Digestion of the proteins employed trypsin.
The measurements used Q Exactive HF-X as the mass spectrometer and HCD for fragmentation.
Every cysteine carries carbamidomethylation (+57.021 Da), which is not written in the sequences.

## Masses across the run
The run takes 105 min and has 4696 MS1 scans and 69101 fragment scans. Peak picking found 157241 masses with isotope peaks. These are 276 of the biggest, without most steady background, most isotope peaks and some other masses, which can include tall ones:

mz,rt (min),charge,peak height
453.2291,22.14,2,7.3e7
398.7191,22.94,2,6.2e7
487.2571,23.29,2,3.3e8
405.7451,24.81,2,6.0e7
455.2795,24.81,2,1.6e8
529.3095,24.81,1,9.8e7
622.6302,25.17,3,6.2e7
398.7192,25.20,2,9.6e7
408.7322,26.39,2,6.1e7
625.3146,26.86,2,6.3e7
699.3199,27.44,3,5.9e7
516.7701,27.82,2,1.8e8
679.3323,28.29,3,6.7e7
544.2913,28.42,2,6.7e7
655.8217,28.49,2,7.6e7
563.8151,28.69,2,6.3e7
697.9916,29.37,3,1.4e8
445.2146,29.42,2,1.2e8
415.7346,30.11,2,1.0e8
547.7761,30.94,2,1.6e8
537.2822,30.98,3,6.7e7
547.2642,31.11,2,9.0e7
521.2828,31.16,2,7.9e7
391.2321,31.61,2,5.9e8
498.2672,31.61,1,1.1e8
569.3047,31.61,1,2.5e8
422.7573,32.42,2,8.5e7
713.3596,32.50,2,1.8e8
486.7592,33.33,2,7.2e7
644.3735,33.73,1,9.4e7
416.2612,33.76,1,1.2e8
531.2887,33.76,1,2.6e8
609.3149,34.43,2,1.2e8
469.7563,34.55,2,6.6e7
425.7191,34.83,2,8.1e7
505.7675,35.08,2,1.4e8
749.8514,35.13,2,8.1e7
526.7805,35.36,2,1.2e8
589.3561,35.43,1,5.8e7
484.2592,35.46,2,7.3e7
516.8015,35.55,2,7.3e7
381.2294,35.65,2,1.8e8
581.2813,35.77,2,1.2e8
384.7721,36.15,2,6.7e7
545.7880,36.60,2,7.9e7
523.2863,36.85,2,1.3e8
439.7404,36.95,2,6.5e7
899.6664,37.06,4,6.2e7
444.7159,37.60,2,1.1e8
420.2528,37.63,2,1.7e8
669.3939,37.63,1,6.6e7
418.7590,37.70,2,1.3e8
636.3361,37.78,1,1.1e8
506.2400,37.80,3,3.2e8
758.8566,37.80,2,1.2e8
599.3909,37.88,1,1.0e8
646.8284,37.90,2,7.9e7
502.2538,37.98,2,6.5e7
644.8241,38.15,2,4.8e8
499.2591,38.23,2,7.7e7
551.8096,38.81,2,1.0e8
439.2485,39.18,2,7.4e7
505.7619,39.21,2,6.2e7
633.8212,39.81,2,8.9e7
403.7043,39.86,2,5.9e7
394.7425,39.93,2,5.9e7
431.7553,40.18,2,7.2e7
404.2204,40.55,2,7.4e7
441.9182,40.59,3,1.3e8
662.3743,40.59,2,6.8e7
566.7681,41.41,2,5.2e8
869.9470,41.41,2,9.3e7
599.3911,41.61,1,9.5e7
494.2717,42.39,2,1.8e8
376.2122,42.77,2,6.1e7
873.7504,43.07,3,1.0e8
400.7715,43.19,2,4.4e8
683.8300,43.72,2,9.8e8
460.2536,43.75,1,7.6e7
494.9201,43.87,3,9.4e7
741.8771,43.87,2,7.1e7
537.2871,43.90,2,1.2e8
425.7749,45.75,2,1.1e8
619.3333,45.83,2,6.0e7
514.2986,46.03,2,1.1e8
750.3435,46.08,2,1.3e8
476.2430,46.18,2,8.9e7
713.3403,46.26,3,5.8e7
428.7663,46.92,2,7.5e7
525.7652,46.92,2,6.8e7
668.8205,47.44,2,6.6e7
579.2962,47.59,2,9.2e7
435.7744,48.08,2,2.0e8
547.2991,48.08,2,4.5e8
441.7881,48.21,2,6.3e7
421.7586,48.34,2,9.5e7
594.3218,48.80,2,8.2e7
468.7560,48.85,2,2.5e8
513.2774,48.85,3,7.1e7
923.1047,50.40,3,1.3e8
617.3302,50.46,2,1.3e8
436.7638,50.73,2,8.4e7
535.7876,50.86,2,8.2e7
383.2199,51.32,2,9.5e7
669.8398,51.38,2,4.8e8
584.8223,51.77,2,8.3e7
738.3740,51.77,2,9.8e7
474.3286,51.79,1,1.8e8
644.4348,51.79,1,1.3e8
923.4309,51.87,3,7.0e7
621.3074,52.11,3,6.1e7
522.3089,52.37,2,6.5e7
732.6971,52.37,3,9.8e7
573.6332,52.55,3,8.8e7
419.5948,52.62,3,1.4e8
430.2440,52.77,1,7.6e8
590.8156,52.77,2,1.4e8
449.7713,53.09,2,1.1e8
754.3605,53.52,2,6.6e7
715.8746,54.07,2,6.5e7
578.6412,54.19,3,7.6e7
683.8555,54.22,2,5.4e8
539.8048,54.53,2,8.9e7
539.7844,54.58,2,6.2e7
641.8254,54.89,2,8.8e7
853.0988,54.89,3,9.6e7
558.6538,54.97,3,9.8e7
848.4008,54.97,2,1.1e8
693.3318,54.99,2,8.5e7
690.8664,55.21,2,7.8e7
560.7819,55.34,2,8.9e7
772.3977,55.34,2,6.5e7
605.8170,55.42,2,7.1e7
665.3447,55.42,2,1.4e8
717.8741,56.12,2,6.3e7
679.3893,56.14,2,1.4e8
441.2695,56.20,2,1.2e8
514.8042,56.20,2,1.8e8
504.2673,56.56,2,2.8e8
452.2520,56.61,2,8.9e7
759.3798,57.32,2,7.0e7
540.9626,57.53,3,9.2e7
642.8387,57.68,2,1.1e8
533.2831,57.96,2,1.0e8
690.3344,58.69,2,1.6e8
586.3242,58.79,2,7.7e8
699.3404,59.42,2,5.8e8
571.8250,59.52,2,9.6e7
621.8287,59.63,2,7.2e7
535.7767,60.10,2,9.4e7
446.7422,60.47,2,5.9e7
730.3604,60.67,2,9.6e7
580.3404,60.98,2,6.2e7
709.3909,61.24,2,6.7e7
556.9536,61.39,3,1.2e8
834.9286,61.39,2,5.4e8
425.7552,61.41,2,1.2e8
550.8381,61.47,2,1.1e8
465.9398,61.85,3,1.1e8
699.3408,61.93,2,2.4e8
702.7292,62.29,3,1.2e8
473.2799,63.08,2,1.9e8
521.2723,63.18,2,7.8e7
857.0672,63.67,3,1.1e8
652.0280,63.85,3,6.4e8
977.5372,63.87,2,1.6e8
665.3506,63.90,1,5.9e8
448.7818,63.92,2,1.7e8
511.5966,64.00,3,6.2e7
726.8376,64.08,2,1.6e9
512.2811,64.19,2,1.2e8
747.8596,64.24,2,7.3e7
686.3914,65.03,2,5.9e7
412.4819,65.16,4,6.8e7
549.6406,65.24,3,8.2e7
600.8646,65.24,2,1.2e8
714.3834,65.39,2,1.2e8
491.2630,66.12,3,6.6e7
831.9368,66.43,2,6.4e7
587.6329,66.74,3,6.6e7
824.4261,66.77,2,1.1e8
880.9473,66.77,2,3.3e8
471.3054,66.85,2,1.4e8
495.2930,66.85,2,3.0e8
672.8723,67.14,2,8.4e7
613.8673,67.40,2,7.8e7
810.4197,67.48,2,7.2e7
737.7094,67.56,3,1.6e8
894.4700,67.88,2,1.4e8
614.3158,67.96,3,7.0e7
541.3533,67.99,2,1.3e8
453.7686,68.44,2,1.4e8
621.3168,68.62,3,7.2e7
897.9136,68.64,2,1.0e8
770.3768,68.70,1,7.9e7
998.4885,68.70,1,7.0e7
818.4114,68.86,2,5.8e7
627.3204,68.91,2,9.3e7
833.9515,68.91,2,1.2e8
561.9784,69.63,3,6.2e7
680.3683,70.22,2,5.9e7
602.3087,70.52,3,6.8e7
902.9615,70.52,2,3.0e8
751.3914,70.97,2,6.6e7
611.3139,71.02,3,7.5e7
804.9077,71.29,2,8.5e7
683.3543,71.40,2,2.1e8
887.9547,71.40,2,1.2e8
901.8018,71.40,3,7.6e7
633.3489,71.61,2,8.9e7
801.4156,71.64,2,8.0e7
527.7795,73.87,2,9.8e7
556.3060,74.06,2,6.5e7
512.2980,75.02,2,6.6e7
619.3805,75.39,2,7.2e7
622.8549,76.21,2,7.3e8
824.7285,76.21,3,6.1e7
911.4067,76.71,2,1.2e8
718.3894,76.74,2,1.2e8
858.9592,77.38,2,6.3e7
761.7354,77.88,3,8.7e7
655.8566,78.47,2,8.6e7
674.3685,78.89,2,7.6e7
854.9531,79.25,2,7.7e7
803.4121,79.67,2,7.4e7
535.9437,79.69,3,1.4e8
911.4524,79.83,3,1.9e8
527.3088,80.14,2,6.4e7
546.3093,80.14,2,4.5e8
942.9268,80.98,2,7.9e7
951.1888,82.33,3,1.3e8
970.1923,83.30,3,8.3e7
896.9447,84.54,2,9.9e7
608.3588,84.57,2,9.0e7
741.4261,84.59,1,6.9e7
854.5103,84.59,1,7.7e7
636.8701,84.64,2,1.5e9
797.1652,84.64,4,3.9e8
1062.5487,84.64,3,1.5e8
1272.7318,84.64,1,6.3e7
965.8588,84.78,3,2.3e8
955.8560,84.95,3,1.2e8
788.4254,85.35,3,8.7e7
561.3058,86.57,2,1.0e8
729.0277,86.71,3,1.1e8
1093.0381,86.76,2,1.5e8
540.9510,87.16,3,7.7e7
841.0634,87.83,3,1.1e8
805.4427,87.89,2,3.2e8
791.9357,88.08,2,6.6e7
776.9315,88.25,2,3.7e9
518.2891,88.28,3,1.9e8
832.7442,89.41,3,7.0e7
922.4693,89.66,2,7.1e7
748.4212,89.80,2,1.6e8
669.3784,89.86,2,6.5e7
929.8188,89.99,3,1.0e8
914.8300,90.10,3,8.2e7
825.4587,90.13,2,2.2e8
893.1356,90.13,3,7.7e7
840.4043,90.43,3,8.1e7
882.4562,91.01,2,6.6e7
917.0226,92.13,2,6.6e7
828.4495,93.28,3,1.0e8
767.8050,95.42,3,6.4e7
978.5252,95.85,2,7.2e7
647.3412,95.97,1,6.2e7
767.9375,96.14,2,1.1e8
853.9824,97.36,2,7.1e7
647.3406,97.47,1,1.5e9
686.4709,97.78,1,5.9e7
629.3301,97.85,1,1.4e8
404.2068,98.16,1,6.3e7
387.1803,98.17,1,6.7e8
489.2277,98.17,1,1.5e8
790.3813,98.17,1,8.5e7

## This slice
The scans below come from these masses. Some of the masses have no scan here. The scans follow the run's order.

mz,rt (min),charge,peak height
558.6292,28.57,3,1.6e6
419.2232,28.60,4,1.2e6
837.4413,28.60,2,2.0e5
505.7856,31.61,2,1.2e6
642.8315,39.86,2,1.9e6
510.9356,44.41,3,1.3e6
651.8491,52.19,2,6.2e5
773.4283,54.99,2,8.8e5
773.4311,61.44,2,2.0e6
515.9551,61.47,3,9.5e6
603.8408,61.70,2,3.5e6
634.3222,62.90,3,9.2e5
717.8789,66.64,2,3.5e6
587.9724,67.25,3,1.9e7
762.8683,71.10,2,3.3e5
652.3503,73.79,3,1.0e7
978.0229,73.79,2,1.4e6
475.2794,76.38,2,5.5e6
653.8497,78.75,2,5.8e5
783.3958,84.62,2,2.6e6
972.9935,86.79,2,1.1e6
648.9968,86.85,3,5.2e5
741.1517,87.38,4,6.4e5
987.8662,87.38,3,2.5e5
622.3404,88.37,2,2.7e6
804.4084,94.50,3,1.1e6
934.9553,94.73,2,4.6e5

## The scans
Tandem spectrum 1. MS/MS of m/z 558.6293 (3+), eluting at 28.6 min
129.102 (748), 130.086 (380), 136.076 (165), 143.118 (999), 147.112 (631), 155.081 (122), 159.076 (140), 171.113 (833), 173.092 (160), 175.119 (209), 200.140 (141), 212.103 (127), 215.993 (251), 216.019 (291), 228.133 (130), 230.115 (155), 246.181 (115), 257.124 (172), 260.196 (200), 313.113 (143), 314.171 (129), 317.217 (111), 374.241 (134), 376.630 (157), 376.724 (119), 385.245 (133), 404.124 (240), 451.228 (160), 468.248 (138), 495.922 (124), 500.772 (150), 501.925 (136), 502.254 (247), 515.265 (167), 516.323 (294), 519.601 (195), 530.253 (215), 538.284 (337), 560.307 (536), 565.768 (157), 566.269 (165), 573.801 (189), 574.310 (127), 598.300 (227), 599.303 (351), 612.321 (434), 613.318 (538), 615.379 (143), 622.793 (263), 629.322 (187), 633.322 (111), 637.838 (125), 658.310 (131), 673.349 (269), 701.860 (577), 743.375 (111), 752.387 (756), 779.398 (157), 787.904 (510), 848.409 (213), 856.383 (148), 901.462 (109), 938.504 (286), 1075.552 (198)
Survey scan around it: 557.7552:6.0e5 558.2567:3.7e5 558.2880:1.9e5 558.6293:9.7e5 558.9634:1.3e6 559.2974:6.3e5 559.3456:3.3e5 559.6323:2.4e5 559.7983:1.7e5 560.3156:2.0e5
Interpreted peaks:
y_1: 147.112
y_2: 260.196
y_3: 374.241
y_5: 516.323
y_6: 615.379
y_7^2: 376.724
y_9: 938.504
y_10: 1075.552
y_10^2: 538.284
y_11^2: 573.801
y_12^2: 637.838
y_13^2: 673.349
y_14^2: 701.860
y_15^2: 752.387
y_15^3: 501.925
y_16^2: 787.904
b_2: 171.113
b_7: 599.303
b_11^2: 530.253
y_1-H2O: 129.102
y_1-NH3: 130.086
y_12-NH3^2: 629.322
y_15-H2O^2: 743.375
y_16-NH3^2: 779.398
a_2: 143.118
int(AT-H2O): 155.081
int(TG): 159.076
int(AT): 173.092
int(NI-CO): 200.140
int(ATG-H2O): 212.103
int(NI): 228.133
int(ATG): 230.115
int(GAQ): 257.124
Ranking:
#1 VATGAQAHGEHVAANIK - 99%

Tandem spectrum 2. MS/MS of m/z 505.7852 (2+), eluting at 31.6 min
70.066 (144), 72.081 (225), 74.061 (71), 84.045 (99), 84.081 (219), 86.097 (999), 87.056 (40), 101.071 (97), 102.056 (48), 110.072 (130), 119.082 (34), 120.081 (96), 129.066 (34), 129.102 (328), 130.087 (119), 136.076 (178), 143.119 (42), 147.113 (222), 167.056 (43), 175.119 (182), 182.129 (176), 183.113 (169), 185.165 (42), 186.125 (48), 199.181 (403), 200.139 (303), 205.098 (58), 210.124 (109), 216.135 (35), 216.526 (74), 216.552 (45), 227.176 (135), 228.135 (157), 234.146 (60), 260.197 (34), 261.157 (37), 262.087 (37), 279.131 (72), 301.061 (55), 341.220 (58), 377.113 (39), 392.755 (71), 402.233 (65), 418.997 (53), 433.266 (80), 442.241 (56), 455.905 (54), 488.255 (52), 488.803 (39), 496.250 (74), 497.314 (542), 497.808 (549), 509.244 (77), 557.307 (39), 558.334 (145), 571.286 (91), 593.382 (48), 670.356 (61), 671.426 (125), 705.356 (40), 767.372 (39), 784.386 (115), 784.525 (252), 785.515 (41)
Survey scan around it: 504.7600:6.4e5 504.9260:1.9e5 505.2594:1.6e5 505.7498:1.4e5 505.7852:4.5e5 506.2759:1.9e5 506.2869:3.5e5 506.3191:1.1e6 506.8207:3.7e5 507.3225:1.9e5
Interpreted peaks:
y_1: 147.113
y_4: 442.241
y_5: 571.286
y_6: 670.356
y_7: 784.386
b_2: 227.176
b_3: 341.220
y_1-H2O: 129.102
y_1-NH3: 130.087
y_7-NH3: 767.372
a_2: 199.181
imm. V: 72.081
imm. T: 74.061
imm. E-H2O: 84.045
imm. K-NH3: 84.081
imm. L/I: 86.097
imm. N: 87.056
imm. E: 102.056
imm. H: 110.072
Ranking:
#1 LLNVEGHTK - 99%

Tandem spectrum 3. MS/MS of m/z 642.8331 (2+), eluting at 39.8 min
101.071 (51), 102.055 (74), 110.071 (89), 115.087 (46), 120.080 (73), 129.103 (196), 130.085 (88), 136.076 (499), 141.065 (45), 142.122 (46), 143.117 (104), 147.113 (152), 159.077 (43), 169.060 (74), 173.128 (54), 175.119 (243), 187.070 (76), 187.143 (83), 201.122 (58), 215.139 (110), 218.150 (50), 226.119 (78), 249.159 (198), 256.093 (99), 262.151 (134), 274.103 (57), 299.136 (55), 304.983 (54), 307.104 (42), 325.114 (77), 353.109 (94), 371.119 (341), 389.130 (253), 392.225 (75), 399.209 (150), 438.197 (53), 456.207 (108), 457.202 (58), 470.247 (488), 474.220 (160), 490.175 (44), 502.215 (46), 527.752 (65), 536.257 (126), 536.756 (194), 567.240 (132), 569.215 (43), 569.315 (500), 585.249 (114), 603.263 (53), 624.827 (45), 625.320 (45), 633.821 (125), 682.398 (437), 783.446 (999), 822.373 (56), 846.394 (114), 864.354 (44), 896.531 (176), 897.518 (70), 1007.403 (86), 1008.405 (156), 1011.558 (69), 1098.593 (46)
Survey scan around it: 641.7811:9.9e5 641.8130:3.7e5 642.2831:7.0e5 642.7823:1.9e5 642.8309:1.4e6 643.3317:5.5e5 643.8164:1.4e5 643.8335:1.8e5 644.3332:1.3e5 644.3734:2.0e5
Interpreted peaks:
y_1: 175.119
y_5: 682.398
y_8: 1011.558
b_2: 159.077
b_3: 274.103
b_5: 474.220
b_6: 603.263
b_2-H2O: 141.065
b_3-H2O: 256.093
b_5-H2O: 456.207
b_6-H2O: 585.249
p-H2O^2: 633.821
imm. E: 102.055
imm. H: 110.071
Ranking:
#1 TGDLSEEHIKR - 45%

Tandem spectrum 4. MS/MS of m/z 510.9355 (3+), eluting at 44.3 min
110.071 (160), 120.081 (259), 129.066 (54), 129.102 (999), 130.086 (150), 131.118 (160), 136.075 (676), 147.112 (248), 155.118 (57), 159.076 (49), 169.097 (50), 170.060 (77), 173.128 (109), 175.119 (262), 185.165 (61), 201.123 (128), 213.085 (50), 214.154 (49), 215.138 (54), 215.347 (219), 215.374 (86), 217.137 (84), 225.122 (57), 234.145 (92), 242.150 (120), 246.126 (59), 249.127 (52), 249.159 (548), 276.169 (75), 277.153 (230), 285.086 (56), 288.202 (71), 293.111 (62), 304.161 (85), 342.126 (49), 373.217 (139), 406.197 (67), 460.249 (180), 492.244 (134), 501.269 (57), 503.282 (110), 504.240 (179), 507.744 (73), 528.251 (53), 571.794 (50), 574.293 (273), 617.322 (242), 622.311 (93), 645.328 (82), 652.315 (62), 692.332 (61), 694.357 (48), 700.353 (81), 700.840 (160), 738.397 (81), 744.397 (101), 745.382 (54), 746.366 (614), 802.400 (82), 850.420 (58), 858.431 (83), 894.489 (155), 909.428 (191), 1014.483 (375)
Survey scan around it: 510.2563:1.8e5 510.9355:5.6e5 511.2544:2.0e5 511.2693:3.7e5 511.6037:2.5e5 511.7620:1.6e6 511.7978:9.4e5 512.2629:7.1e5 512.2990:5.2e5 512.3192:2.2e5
Interpreted peaks: no assignments
Ranking: unassigned

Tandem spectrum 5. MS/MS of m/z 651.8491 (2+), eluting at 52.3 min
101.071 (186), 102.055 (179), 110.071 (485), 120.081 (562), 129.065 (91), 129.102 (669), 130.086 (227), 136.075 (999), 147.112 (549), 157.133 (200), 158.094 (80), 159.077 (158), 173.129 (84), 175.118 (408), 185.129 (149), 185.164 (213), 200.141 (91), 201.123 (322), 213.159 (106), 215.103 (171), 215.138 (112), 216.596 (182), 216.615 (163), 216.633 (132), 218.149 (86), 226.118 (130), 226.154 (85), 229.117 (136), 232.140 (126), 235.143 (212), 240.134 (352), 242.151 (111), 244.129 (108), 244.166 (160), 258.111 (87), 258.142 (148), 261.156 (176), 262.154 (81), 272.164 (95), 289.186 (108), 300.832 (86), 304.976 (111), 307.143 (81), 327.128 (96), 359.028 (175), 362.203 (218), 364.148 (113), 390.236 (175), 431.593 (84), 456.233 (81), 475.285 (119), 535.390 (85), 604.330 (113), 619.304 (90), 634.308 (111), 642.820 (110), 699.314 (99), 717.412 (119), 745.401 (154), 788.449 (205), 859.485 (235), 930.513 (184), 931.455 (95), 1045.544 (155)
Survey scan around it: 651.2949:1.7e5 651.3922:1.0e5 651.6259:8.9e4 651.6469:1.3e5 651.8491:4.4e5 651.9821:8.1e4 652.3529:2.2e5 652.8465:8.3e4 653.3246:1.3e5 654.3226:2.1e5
Interpreted peaks:
y_1: 147.112
y_3: 362.203
y_4: 475.285
y_5: 604.330
y_6: 717.412
y_7: 788.449
y_8: 859.485
y_9: 930.513
y_10: 1045.544
b_2: 159.077
b_3: 258.142
y_1-H2O: 129.102
y_1-NH3: 130.086
b_3-H2O: 240.134
imm. Q: 101.071
imm. E: 102.055
Ranking:
#1 GTVDAAAIELSQK - 99%

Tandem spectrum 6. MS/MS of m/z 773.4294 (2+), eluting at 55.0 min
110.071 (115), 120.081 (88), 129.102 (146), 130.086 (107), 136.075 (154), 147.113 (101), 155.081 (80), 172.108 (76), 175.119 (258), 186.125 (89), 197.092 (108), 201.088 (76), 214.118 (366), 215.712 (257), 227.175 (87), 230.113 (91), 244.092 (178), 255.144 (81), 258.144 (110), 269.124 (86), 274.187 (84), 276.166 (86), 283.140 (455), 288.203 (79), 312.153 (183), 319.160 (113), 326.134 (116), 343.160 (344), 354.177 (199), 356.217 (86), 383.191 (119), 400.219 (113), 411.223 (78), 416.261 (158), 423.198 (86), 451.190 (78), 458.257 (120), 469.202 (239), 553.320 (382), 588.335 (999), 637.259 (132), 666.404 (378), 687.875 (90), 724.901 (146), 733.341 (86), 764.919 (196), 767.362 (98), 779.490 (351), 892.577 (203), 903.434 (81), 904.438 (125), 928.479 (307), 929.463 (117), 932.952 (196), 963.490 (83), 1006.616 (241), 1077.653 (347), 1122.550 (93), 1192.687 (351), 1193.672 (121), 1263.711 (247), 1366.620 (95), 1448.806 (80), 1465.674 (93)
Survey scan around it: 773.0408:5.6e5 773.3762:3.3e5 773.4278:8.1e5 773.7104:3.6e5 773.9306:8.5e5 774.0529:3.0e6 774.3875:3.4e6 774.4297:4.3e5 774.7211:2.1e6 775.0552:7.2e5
Interpreted peaks:
y_1: 175.119
y_2: 288.203
y_3: 416.261
y_4: 553.320
y_5: 666.404
y_6: 779.490
y_7: 892.577
y_8: 1006.616
y_9: 1077.653
y_10: 1192.687
y_11: 1263.711
y_13: 1448.806
y_13^2: 724.901
b_2: 155.081
b_3: 283.140
b_4: 354.177
b_5: 469.202
b_8: 767.362
y_10-NH3^2: 588.335
y_12-NH3^2: 687.875
b_5-H2O: 451.190
b_7-NH3: 637.259
a_3: 255.144
p-NH3^2: 764.919
int(LI): 227.175
imm. H: 110.071
Ranking:
#1 PGQADANLILHQLR - 99%

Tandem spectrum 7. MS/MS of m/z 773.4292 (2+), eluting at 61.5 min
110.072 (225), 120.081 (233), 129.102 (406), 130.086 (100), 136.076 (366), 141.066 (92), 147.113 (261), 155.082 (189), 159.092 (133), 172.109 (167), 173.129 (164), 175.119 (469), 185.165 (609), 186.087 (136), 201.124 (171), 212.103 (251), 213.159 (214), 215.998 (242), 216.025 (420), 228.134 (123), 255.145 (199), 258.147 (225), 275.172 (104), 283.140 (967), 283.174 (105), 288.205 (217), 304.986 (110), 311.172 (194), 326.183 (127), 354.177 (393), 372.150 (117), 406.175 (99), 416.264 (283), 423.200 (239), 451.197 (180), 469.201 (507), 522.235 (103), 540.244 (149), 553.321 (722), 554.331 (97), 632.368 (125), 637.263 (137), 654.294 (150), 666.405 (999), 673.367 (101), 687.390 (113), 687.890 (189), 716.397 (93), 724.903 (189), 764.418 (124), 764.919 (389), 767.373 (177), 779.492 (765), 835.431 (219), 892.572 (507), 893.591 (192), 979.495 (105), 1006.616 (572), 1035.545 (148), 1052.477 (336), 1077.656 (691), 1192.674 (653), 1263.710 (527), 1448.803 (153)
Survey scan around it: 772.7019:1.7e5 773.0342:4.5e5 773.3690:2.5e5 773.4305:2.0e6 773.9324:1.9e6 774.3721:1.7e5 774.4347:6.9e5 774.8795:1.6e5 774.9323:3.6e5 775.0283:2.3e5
Same precursor as scan 6, but 6 min later. Recurring here: scan 6's y_6, y_7, y_8, y_9, y_10, y_11, y_13 and y_13^2.
Interpreted peaks:
y_1: 175.119
y_2: 288.205
y_3: 416.264
y_4: 553.321
y_5: 666.405
y_6: 779.492
y_7: 892.572
y_8: 1006.616
y_9: 1077.656
y_10: 1192.674
y_11: 1263.710
y_11^2: 632.368
y_13: 1448.803
y_13^2: 724.903
b_2: 155.082
b_3: 283.140
b_4: 354.177
b_5: 469.201
b_6: 540.244
b_7: 654.294
b_8: 767.373
y_12-H2O^2: 687.390
y_12-NH3^2: 687.890
y_13-NH3^2: 716.397
b_5-H2O: 451.197
b_6-H2O: 522.235
b_7-NH3: 637.263
a_3: 255.145
a_4: 326.183
p-H2O^2: 764.418
p-NH3^2: 764.919
int(GQ): 186.087
int(NL): 228.134
int(GQAD): 372.150
imm. H: 110.072
Ranking:
#1 PGQADANLILHQLR - 99%

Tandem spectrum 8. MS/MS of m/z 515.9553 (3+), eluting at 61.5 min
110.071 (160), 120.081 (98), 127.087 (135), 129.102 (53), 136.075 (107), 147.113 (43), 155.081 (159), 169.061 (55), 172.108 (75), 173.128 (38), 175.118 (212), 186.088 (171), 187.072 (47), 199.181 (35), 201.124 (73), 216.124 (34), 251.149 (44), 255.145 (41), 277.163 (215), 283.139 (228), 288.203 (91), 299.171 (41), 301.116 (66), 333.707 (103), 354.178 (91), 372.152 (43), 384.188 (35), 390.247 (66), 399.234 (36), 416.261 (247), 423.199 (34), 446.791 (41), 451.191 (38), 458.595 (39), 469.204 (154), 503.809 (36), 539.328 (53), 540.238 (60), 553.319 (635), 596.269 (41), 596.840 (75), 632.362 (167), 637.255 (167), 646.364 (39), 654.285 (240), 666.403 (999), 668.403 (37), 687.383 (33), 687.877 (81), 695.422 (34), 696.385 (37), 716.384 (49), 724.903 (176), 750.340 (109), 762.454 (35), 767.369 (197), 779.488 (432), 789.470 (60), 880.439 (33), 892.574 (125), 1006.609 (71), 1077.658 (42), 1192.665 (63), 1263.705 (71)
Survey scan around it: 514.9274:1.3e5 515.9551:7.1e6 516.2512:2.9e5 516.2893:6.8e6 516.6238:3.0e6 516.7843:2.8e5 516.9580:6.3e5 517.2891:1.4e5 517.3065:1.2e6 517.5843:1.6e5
The same neutral mass as scan 6, at another charge, but 7 min later. Recurring here: scan 6's y_5, y_6, y_7, y_8, y_9, y_10, y_11 and y_13^2.
Interpreted peaks:
y_1: 175.118
y_2: 288.203
y_3: 416.261
y_4: 553.319
y_4^2: 277.163
y_5: 666.403
y_5^2: 333.707
y_6: 779.488
y_6^2: 390.247
y_7: 892.574
y_7^2: 446.791
y_8: 1006.609
y_8^2: 503.809
y_9: 1077.658
y_9^2: 539.328
y_10: 1192.665
y_10^2: 596.840
y_11: 1263.705
y_11^2: 632.362
y_12^2: 696.385
y_13^2: 724.903
b_2: 155.081
b_3: 283.139
b_4: 354.178
b_5: 469.204
b_6: 540.238
b_7: 654.285
b_8: 767.369
b_9: 880.439
y_3-NH3: 399.234
y_6-NH3: 762.454
y_12-H2O^2: 687.383
y_12-NH3^2: 687.877
y_13-NH3^2: 716.384
b_5-H2O: 451.191
b_7-NH3: 637.255
b_8-NH3: 750.340
a_2: 127.087
a_3: 255.145
int(GQ): 186.088
int(AD): 187.072
int(LH): 251.149
int(ANL): 299.171
int(DAN): 301.116
int(GQAD): 372.152
imm. H: 110.071
Ranking:
#1 PGQADANLILHQLR - 99%

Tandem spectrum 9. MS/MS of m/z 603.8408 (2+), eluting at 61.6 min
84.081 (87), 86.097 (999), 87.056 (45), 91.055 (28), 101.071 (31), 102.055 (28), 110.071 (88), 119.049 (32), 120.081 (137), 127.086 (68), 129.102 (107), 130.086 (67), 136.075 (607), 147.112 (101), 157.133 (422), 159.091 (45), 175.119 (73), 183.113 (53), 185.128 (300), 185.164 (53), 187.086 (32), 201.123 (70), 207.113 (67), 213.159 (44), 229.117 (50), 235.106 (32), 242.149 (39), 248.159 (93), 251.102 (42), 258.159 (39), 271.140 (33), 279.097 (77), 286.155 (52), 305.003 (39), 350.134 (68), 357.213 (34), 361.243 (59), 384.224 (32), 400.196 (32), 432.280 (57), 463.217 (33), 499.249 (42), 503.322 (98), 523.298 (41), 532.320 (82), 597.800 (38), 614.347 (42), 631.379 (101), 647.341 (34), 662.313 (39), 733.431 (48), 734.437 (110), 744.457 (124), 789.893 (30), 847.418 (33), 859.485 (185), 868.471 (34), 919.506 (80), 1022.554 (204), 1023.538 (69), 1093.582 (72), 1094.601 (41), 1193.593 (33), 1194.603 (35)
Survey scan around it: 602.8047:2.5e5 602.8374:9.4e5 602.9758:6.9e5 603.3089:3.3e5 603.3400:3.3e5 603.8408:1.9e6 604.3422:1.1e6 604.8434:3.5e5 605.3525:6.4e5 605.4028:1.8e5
Interpreted peaks:
y_1: 147.112
y_2: 248.159
y_3: 361.243
y_4: 432.280
y_5: 503.322
y_6: 631.379
y_7: 744.457
y_8: 859.485
y_9: 1022.554
y_10: 1093.582
b_2: 185.128
b_4: 463.217
y_1-H2O: 129.102
y_1-NH3: 130.086
y_6-NH3: 614.347
a_2: 157.133
int(DL-CO): 201.123
int(AY-CO): 207.113
int(DL): 229.117
int(AY): 235.106
int(LQ): 242.149
int(YD-CO): 251.102
int(QAA): 271.140
int(YD): 279.097
int(AYD): 350.134
int(AAIT): 357.213
int(LQAA): 384.224
imm. K-NH3: 84.081
imm. L/I: 86.097
imm. Q: 101.071
imm. Y: 136.075
Ranking:
#1 LAYDLQAAITK - 99%

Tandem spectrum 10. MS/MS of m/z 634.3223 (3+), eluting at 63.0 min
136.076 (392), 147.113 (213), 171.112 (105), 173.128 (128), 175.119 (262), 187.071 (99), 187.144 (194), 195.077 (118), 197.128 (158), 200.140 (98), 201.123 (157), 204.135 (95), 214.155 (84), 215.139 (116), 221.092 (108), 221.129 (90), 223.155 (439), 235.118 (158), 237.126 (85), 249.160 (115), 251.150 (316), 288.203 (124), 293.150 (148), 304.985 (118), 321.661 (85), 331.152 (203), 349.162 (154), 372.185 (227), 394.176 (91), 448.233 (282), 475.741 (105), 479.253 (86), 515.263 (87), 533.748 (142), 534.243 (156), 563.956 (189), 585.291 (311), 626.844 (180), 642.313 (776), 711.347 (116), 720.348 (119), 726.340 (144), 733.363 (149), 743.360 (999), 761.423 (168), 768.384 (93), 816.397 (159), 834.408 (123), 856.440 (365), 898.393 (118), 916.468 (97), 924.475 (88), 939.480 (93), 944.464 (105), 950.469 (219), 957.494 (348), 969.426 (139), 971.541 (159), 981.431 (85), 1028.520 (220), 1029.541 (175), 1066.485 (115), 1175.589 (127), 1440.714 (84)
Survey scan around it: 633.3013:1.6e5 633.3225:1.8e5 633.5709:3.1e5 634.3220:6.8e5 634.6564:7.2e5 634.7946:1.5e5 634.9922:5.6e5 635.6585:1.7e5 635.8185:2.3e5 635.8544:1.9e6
Interpreted peaks:
y_1: 175.119
y_2: 288.203
y_3: 448.233
y_4: 585.291
y_4^2: 293.150
y_5: 642.313
y_5^2: 321.661
y_6: 743.360
y_6^2: 372.185
y_7: 856.440
y_8: 957.494
y_8^2: 479.253
y_9: 1028.520
y_10: 1175.589
y_14^3: 563.956
b_3: 349.162
b_8: 944.464
y_6-NH3: 726.340
y_8-H2O: 939.480
y_12-H2O^2: 711.347
y_13-NH3^2: 768.384
b_2-NH3: 195.077
b_3-H2O: 331.152
a_8: 916.468
int(TL-CO): 187.144
int(TL-H2O): 197.128
int(TL): 215.139
int(HI-CO): 223.155
int(PH): 235.118
int(HI): 251.150
int(HIYT): 515.263
imm. Y: 136.076
Ranking:
#1 NPHIYTFATLTGHCIR - 99%

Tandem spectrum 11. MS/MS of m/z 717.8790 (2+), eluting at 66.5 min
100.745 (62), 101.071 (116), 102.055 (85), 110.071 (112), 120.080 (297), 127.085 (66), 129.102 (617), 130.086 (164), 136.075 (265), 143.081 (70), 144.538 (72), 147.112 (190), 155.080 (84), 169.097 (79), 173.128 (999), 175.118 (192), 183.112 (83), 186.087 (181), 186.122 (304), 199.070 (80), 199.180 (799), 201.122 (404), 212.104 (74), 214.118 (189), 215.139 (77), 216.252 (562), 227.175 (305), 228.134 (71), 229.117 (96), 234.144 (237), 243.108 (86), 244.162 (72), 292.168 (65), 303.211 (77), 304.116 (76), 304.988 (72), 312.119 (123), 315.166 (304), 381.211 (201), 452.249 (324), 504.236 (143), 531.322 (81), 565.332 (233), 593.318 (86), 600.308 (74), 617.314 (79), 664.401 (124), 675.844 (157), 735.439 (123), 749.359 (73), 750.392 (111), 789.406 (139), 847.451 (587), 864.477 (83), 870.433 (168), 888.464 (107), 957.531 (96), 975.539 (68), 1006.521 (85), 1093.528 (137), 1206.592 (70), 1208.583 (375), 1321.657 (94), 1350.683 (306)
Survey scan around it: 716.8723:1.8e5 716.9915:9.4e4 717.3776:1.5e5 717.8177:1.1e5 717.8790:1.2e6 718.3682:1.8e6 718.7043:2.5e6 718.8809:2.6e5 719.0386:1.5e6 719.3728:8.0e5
Interpreted peaks:
y_1: 147.112
y_4: 452.249
y_5: 565.332
y_6: 664.401
y_7: 735.439
y_8: 864.477
y_11: 1208.583
y_12: 1321.657
b_2: 227.175
y_1-H2O: 129.102
y_1-NH3: 130.086
y_8-NH3: 847.451
a_2: 199.180
imm. E: 102.055
imm. F: 120.080
Ranking:
#1 ILDNDEAVIGFTK - 99%

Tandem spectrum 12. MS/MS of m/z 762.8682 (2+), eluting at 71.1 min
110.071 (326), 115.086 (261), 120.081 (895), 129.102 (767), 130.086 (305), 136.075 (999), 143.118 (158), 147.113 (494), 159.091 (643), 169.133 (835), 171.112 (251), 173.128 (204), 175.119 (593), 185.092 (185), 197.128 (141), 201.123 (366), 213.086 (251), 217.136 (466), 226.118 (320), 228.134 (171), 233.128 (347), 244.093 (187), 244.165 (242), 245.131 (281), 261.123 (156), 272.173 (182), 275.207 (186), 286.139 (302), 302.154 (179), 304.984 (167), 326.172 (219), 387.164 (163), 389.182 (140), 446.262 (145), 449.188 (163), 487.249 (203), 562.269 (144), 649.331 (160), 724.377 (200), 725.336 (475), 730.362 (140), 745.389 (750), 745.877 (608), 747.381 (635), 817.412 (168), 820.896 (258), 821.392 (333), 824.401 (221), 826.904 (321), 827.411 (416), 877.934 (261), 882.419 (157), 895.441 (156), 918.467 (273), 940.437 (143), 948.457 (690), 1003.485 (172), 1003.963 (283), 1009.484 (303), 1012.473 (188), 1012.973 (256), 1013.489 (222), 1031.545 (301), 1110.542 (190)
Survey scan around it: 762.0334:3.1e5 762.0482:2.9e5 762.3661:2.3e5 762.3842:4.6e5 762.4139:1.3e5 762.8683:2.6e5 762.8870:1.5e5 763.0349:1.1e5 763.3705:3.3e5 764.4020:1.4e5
Interpreted peaks:
y_1: 175.119
y_3: 449.188
y_4: 562.269
y_5: 725.336
y_6: 824.401
y_7: 895.441
y_8: 1009.484
y_9: 1110.542
a_2: 201.123
imm. Y: 136.075
imm. W: 159.091
Ranking:
#1 LDWTNAVYLCNR - 99%

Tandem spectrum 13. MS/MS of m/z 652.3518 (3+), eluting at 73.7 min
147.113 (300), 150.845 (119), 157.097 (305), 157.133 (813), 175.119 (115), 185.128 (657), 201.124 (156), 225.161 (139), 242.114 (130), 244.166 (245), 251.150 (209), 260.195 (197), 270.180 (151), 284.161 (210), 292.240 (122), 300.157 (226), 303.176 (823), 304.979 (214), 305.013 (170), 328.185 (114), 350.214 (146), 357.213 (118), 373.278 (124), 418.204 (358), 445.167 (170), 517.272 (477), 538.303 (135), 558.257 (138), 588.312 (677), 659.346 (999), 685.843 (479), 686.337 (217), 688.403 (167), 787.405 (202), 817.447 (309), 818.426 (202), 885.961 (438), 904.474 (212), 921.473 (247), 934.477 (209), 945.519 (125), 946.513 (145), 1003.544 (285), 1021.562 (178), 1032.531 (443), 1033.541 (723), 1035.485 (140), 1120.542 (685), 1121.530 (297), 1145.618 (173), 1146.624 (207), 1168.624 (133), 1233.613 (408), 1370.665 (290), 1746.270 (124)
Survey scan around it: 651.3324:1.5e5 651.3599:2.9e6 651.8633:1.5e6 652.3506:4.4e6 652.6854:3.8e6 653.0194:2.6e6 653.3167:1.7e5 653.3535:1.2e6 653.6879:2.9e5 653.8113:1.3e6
Interpreted peaks:
y_1: 175.119
y_3: 303.176
y_4: 418.204
y_5: 517.272
y_6: 588.312
y_7: 659.346
y_8: 787.405
y_9: 934.477
y_11: 1120.542
y_12: 1233.613
y_13: 1370.665
y_13^2: 685.843
y_17^2: 885.961
y_18^2: 921.473
b_2: 185.128
b_10: 1021.562
b_11: 1168.624
b_10-H2O: 1003.544
b_16-NH3^2: 818.426
a_2: 157.133
a_3: 244.166
int(HL): 251.150
int(LGE): 300.157
Ranking:
#1 LASTLVHLGEFQAAVDGAR - 99%

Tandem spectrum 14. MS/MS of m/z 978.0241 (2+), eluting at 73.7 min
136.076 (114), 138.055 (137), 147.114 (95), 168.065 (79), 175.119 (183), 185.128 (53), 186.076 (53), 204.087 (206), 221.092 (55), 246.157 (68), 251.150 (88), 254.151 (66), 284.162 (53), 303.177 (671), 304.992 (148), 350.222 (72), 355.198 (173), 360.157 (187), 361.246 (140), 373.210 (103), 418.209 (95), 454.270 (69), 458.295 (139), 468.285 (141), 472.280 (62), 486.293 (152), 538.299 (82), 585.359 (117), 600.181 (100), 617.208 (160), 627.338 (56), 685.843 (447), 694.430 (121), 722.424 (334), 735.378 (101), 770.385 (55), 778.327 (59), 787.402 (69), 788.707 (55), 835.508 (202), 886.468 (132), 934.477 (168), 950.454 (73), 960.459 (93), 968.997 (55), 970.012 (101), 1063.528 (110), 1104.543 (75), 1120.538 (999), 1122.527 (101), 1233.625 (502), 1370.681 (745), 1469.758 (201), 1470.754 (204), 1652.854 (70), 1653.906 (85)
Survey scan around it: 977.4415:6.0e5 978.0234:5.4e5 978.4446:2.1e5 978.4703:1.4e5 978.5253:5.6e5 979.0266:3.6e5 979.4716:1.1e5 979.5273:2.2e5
Same neutral mass as scan 13, at another charge and at about the same time. Shared peaks include that scan's y_3, y_4, y_8, y_9, y_11, y_12, y_13 and y_13^2.
Interpreted peaks:
y_1: 175.119
y_2: 246.157
y_3: 303.177
y_4: 418.209
y_8: 787.402
y_9: 934.477
y_10: 1063.528
y_11: 1120.538
y_12: 1233.625
y_13: 1370.681
y_13^2: 685.843
y_14: 1469.758
y_14^2: 735.378
b_2: 185.128
b_4: 373.210
b_5: 486.293
b_6: 585.359
b_7: 722.424
b_8: 835.508
b_16: 1652.854
y_8-NH3: 770.385
b_3-H2O: 254.151
b_4-H2O: 355.198
b_5-H2O: 468.285
a_5: 458.295
a_7: 694.430
int(HL): 251.150
int(LVH): 350.222
y_14+i: 1470.754
Ranking:
#1 LASTLVHLGEFQAAVDGAR - 99%

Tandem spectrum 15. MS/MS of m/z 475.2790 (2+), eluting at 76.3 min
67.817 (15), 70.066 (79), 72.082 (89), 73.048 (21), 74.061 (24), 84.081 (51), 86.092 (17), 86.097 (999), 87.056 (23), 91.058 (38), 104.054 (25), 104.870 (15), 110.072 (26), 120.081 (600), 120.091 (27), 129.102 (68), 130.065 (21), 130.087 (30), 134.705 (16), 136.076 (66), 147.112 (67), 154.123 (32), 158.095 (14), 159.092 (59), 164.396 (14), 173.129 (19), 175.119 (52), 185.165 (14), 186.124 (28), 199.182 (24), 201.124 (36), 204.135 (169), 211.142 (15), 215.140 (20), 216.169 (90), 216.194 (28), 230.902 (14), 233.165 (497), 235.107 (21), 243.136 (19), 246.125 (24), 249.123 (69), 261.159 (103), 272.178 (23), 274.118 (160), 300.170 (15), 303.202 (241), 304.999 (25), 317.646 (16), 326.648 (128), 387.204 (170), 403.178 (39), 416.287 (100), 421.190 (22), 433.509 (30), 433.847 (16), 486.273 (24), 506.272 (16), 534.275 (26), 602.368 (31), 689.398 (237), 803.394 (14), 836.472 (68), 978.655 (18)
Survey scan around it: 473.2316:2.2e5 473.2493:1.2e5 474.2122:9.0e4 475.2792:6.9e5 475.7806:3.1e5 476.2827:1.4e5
Interpreted peaks:
y_1: 147.112
y_2: 204.135
y_3: 303.202
y_4: 416.287
y_5: 602.368
y_6: 689.398
y_7: 836.472
b_2: 261.159
b_4: 534.275
y_1-H2O: 129.102
y_1-NH3: 130.087
y_2-H2O: 186.124
a_2: 233.165
int(FS): 235.107
int(SW-CO): 246.125
int(WI-CO): 272.178
int(SW): 274.118
int(WI): 300.170
int(SWI): 387.204
int(FSW-H2O): 403.178
int(FSW): 421.190
int(SWIV): 486.273
imm. V: 72.082
imm. K-NH3: 84.081
imm. L/I: 86.097
imm. F: 120.081
imm. W: 159.092
Ranking:
#1 LFSWIVGK - 99%

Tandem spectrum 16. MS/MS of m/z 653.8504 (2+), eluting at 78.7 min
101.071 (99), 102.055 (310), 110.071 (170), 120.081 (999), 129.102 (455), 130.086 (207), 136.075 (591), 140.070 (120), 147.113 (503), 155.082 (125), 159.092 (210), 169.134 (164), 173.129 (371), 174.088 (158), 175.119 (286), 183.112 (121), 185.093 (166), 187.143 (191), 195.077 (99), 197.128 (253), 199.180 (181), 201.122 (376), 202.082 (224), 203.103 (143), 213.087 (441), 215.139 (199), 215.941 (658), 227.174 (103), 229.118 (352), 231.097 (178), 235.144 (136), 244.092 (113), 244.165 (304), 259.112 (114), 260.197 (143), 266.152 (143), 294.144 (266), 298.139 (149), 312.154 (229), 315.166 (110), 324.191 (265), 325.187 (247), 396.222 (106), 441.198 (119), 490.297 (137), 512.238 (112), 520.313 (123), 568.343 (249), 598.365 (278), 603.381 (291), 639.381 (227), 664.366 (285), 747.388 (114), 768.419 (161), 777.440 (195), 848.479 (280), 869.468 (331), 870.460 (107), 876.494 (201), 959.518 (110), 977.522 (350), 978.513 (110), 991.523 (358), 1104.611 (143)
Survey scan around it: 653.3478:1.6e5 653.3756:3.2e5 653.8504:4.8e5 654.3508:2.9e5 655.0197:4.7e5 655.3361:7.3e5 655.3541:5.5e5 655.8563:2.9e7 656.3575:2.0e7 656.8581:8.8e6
Interpreted peaks:
y_1: 147.113
y_2: 260.197
y_5: 664.366
y_6: 777.440
y_7: 848.479
y_8: 977.522
b_2: 231.097
y_1-H2O: 129.102
y_1-NH3: 130.086
y_8-H2O: 959.518
b_2-H2O: 213.087
b_3-H2O: 312.154
b_4-H2O: 441.198
b_5-H2O: 512.238
a_1: 102.055
a_2: 203.103
imm. Q: 101.071
imm. F: 120.081
Ranking:
#1 ETVEAIEQFLK - 99%

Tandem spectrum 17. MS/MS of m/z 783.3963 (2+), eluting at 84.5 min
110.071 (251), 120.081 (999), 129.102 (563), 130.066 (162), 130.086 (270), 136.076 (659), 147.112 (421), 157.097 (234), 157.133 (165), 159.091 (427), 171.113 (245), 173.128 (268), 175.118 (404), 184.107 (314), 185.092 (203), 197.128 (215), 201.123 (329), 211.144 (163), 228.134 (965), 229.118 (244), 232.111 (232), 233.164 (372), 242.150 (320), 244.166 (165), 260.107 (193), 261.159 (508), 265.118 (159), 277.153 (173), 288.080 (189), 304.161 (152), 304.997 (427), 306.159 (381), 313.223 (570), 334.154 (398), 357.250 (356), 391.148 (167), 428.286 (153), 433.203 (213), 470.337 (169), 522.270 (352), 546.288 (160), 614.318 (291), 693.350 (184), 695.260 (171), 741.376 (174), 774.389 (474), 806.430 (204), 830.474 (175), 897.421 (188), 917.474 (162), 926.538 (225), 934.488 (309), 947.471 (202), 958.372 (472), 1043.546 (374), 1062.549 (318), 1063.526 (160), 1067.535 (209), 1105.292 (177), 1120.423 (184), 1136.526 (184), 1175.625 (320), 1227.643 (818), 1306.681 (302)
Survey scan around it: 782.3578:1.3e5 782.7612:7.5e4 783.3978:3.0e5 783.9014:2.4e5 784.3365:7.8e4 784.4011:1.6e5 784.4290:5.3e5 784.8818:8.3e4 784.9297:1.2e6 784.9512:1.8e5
Interpreted peaks:
y_1: 175.118
y_2: 304.161
y_4: 546.288
y_5: 693.350
y_6: 806.430
y_7: 934.488
y_8: 1062.549
y_9: 1175.625
y_10: 1306.681
b_2: 260.107
b_3: 391.148
y_7-NH3: 917.474
a_2: 232.111
p-H2O^2: 774.389
imm. F: 120.081
Ranking:
#1 QMMLQQLFVE[+14.0157]ER - 55%

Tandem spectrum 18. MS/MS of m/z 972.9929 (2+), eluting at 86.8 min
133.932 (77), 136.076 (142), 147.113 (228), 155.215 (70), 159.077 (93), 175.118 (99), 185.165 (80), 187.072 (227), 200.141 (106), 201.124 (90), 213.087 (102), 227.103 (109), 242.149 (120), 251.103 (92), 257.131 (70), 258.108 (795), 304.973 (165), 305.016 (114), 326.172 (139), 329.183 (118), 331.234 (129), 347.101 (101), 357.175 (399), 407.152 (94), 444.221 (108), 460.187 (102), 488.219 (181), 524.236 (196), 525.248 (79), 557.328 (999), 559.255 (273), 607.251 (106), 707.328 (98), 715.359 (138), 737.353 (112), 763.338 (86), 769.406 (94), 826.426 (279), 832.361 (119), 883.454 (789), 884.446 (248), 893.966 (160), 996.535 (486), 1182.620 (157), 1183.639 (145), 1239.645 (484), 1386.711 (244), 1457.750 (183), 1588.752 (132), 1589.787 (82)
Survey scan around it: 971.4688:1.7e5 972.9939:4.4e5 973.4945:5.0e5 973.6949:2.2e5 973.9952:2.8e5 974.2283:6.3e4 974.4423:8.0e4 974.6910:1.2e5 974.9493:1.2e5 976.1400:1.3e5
Interpreted peaks:
y_1: 147.113
y_3: 331.234
y_5: 557.328
y_7: 769.406
y_8: 826.426
y_9: 883.454
y_10: 996.535
y_12: 1182.620
y_13: 1239.645
y_14: 1386.711
y_15: 1457.750
b_2: 187.072
b_3: 258.108
b_4: 357.175
b_5: 488.219
b_6: 559.255
b_8: 763.338
b_9-H2O: 832.361
a_2: 159.077
a_4: 329.183
int(PD): 213.087
int(PE): 227.103
int(AAV): 242.149
Ranking:
#1 DAAVMAFGSVLGGPDPEALK - 99%

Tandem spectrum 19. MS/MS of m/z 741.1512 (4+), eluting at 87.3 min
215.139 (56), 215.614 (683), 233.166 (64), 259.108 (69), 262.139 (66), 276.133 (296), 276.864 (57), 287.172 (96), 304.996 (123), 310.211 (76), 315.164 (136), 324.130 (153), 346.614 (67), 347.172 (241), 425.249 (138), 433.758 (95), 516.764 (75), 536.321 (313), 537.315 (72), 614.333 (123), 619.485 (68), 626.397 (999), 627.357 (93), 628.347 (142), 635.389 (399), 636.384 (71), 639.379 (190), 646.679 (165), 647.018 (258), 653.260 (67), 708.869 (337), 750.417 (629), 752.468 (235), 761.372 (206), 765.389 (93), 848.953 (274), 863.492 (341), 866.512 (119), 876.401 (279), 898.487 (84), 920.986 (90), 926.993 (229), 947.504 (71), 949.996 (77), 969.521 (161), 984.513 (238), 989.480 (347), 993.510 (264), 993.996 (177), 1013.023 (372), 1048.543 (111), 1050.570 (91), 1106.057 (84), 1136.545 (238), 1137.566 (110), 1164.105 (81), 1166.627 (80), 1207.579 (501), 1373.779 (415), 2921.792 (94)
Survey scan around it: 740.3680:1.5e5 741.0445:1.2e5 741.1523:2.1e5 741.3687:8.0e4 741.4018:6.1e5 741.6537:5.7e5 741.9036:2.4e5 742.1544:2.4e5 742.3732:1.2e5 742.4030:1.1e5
Interpreted peaks:
y_4: 536.321
y_5: 635.389
y_6: 750.417
y_7: 863.492
y_12: 1373.779
y_15^2: 848.953
y_16^2: 898.487
y_17^2: 926.993
y_18^2: 984.513
y_19^2: 1013.023
y_20^2: 1048.543
b_3: 315.164
b_6: 639.379
b_7: 752.468
b_8: 866.512
b_8^2: 433.758
b_12: 1166.627
b_20^2: 993.510
b_23^2: 1164.105
b_4-H2O: 425.249
a_3: 287.172
int(TI): 215.139
int(PVI): 310.211
int(GEH): 324.130
Ranking:
#1 NSLKPVINAGDGVGEHPTQALLDVFTIR - 99%

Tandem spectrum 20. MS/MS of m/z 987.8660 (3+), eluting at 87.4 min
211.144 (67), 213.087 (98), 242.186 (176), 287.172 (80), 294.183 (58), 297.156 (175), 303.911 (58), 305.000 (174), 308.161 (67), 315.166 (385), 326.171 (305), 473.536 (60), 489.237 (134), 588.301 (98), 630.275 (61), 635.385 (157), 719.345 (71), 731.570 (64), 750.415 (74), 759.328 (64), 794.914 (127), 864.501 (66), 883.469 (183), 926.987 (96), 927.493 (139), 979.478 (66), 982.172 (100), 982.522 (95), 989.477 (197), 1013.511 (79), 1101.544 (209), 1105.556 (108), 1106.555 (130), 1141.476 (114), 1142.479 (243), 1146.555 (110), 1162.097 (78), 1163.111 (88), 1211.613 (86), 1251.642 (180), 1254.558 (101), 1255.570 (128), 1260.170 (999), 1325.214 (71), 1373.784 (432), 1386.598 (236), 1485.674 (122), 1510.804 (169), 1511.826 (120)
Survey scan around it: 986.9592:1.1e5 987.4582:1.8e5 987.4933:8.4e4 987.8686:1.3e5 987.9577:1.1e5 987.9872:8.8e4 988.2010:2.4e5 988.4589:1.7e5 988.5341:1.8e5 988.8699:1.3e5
The same neutral mass as scan 19, in a different charge state and at about the same time. Shared peaks include that scan's b_3, y_5, y_6, y_12 and y_17^2.
Interpreted peaks:
y_5: 635.385
y_6: 750.415
y_12: 1373.784
y_17^2: 926.987
y_21^2: 1105.556
y_22^2: 1162.097
y_24^2: 1260.170
b_3: 315.166
b_16^2: 794.914
y_24-NH3^2: 1251.642
b_3-H2O: 297.156
a_3: 287.172
p-NH3^3: 982.172
int(LK): 242.186
y_17^2+i: 927.493
Ranking:
#1 NSLKPVINAGDGVGEHPTQALLDVFTIR - 90%

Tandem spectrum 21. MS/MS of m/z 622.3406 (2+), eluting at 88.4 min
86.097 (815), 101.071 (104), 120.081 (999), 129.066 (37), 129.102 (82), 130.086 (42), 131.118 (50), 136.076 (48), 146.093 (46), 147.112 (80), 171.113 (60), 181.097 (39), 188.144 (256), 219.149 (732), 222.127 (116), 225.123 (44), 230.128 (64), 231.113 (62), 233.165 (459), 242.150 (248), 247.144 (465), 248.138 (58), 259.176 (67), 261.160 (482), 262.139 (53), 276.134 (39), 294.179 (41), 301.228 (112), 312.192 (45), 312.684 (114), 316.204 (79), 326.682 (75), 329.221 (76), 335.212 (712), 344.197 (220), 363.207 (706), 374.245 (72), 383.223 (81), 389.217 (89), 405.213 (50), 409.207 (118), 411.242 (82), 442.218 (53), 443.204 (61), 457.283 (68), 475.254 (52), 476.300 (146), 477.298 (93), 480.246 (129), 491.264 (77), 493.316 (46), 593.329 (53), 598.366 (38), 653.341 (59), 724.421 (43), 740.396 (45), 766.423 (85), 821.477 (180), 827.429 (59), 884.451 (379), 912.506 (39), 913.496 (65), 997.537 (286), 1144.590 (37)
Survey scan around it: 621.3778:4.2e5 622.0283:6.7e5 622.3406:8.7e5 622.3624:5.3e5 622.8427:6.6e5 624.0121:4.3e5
Interpreted peaks:
y_1: 147.112
y_2: 262.139
y_3: 409.207
y_4: 480.246
y_5: 593.329
y_6: 740.396
y_7: 827.429
y_8: 884.451
y_9: 997.537
b_2: 247.144
y_1-H2O: 129.102
y_1-NH3: 130.086
y_7-H2O^2: 405.213
a_2: 219.149
int(IG): 171.113
int(FI-CO): 233.165
int(FI): 261.160
imm. L/I: 86.097
imm. F: 120.081
Ranking:
#1 VFIGSFLAFDK - 99%

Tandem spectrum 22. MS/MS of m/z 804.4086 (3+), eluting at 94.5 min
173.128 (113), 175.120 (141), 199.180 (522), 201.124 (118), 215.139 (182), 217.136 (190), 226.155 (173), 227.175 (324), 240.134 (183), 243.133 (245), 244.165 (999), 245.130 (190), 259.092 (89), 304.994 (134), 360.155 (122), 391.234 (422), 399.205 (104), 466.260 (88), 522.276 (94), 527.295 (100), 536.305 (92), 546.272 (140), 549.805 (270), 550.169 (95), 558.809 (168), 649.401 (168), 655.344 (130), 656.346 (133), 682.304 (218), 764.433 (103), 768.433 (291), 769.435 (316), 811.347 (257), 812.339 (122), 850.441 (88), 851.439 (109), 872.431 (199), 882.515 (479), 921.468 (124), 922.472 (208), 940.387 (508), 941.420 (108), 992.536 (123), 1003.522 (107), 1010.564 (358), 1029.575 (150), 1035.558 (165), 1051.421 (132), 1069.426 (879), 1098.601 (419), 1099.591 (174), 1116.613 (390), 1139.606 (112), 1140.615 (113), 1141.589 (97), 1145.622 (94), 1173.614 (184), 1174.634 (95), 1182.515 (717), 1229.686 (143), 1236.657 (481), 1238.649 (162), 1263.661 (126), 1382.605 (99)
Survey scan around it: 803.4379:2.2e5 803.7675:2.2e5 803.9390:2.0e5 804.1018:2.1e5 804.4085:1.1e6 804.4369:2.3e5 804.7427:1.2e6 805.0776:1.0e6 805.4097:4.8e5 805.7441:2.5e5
Interpreted peaks:
y_2: 244.165
y_3: 391.234
y_4: 522.276
y_5: 682.304
y_6: 811.347
y_7: 940.387
y_8: 1069.426
y_9: 1182.515
b_2: 227.175
b_7: 769.435
b_8: 882.515
b_9: 1029.575
b_10: 1116.613
b_10^2: 558.809
b_11: 1229.686
y_2-H2O: 226.155
y_8-H2O: 1051.421
b_10-H2O: 1098.601
b_10-NH3: 1099.591
b_10-H2O^2: 549.805
a_2: 199.180
int(SI-CO): 173.128
int(SI): 201.124
int(IE-CO): 215.139
int(IE): 243.133
int(FP): 245.130
int(EE): 259.092
int(PMGI): 399.205
int(PMGIF): 546.272
Ranking:
#1 LIEKPMGIFSILEEECMFPK - 99%

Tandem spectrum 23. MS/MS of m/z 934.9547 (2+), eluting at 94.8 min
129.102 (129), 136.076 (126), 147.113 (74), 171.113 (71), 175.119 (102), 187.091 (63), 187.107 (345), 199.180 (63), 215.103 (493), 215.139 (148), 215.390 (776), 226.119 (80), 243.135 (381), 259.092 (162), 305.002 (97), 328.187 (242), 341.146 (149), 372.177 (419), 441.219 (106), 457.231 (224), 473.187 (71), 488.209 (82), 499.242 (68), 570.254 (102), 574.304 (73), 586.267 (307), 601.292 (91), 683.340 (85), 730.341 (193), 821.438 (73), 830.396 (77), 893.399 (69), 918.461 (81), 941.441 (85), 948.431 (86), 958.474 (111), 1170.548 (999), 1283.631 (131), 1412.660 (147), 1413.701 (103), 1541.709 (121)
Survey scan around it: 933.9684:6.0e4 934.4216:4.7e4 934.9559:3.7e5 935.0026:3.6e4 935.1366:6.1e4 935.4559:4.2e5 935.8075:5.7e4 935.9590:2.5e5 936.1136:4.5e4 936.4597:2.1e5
Interpreted peaks:
y_1: 147.113
y_3: 441.219
y_4: 570.254
y_5: 683.340
y_6: 830.396
y_7: 958.474
y_9: 1170.548
y_10: 1283.631
y_11: 1412.660
y_12: 1541.709
b_2: 215.103
b_3: 328.187
b_4: 457.231
b_5: 586.267
y_1-H2O: 129.102
y_7-NH3: 941.441
a_2: 187.107
int(LE-CO): 215.139
int(LE): 243.135
int(EE): 259.092
int(PDQ): 341.146
int(LEE): 372.177
int(PDQFL): 601.292
int(PDQFLE): 730.341
imm. Y: 136.076
Ranking:
#1 DVLEELPDQFLEYMK - 99%

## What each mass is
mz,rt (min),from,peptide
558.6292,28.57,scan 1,VATGAQAHGEHVAANIK
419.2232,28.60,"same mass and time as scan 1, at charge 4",VATGAQAHGEHVAANIK
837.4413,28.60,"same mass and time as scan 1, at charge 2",VATGAQAHGEHVAANIK
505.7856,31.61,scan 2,LLNVEGHTK
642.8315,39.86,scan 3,TGDLSEEHIKR (only a guess)
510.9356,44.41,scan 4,unlabelled
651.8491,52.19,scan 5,GTVDAAAIELSQK
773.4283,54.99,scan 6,PGQADANLILHQLR
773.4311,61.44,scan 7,PGQADANLILHQLR
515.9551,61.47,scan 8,PGQADANLILHQLR
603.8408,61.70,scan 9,LAYDLQAAITK
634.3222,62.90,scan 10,NPHIYTFATLTGHCIR
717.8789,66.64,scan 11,ILDNDEAVIGFTK
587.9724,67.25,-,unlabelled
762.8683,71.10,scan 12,LDWTNAVYLCNR
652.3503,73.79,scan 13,LASTLVHLGEFQAAVDGAR
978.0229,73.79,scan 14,LASTLVHLGEFQAAVDGAR
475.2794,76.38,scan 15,LFSWIVGK
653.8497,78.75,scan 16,ETVEAIEQFLK
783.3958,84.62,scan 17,QMMLQQLFVE[+14.0157]ER (uncertain)
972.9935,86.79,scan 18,DAAVMAFGSVLGGPDPEALK
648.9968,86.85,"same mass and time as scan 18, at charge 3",DAAVMAFGSVLGGPDPEALK
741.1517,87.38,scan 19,NSLKPVINAGDGVGEHPTQALLDVFTIR
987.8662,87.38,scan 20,NSLKPVINAGDGVGEHPTQALLDVFTIR
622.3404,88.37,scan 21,VFIGSFLAFDK
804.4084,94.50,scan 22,LIEKPMGIFSILEEECMFPK
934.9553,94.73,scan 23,DVLEELPDQFLEYMK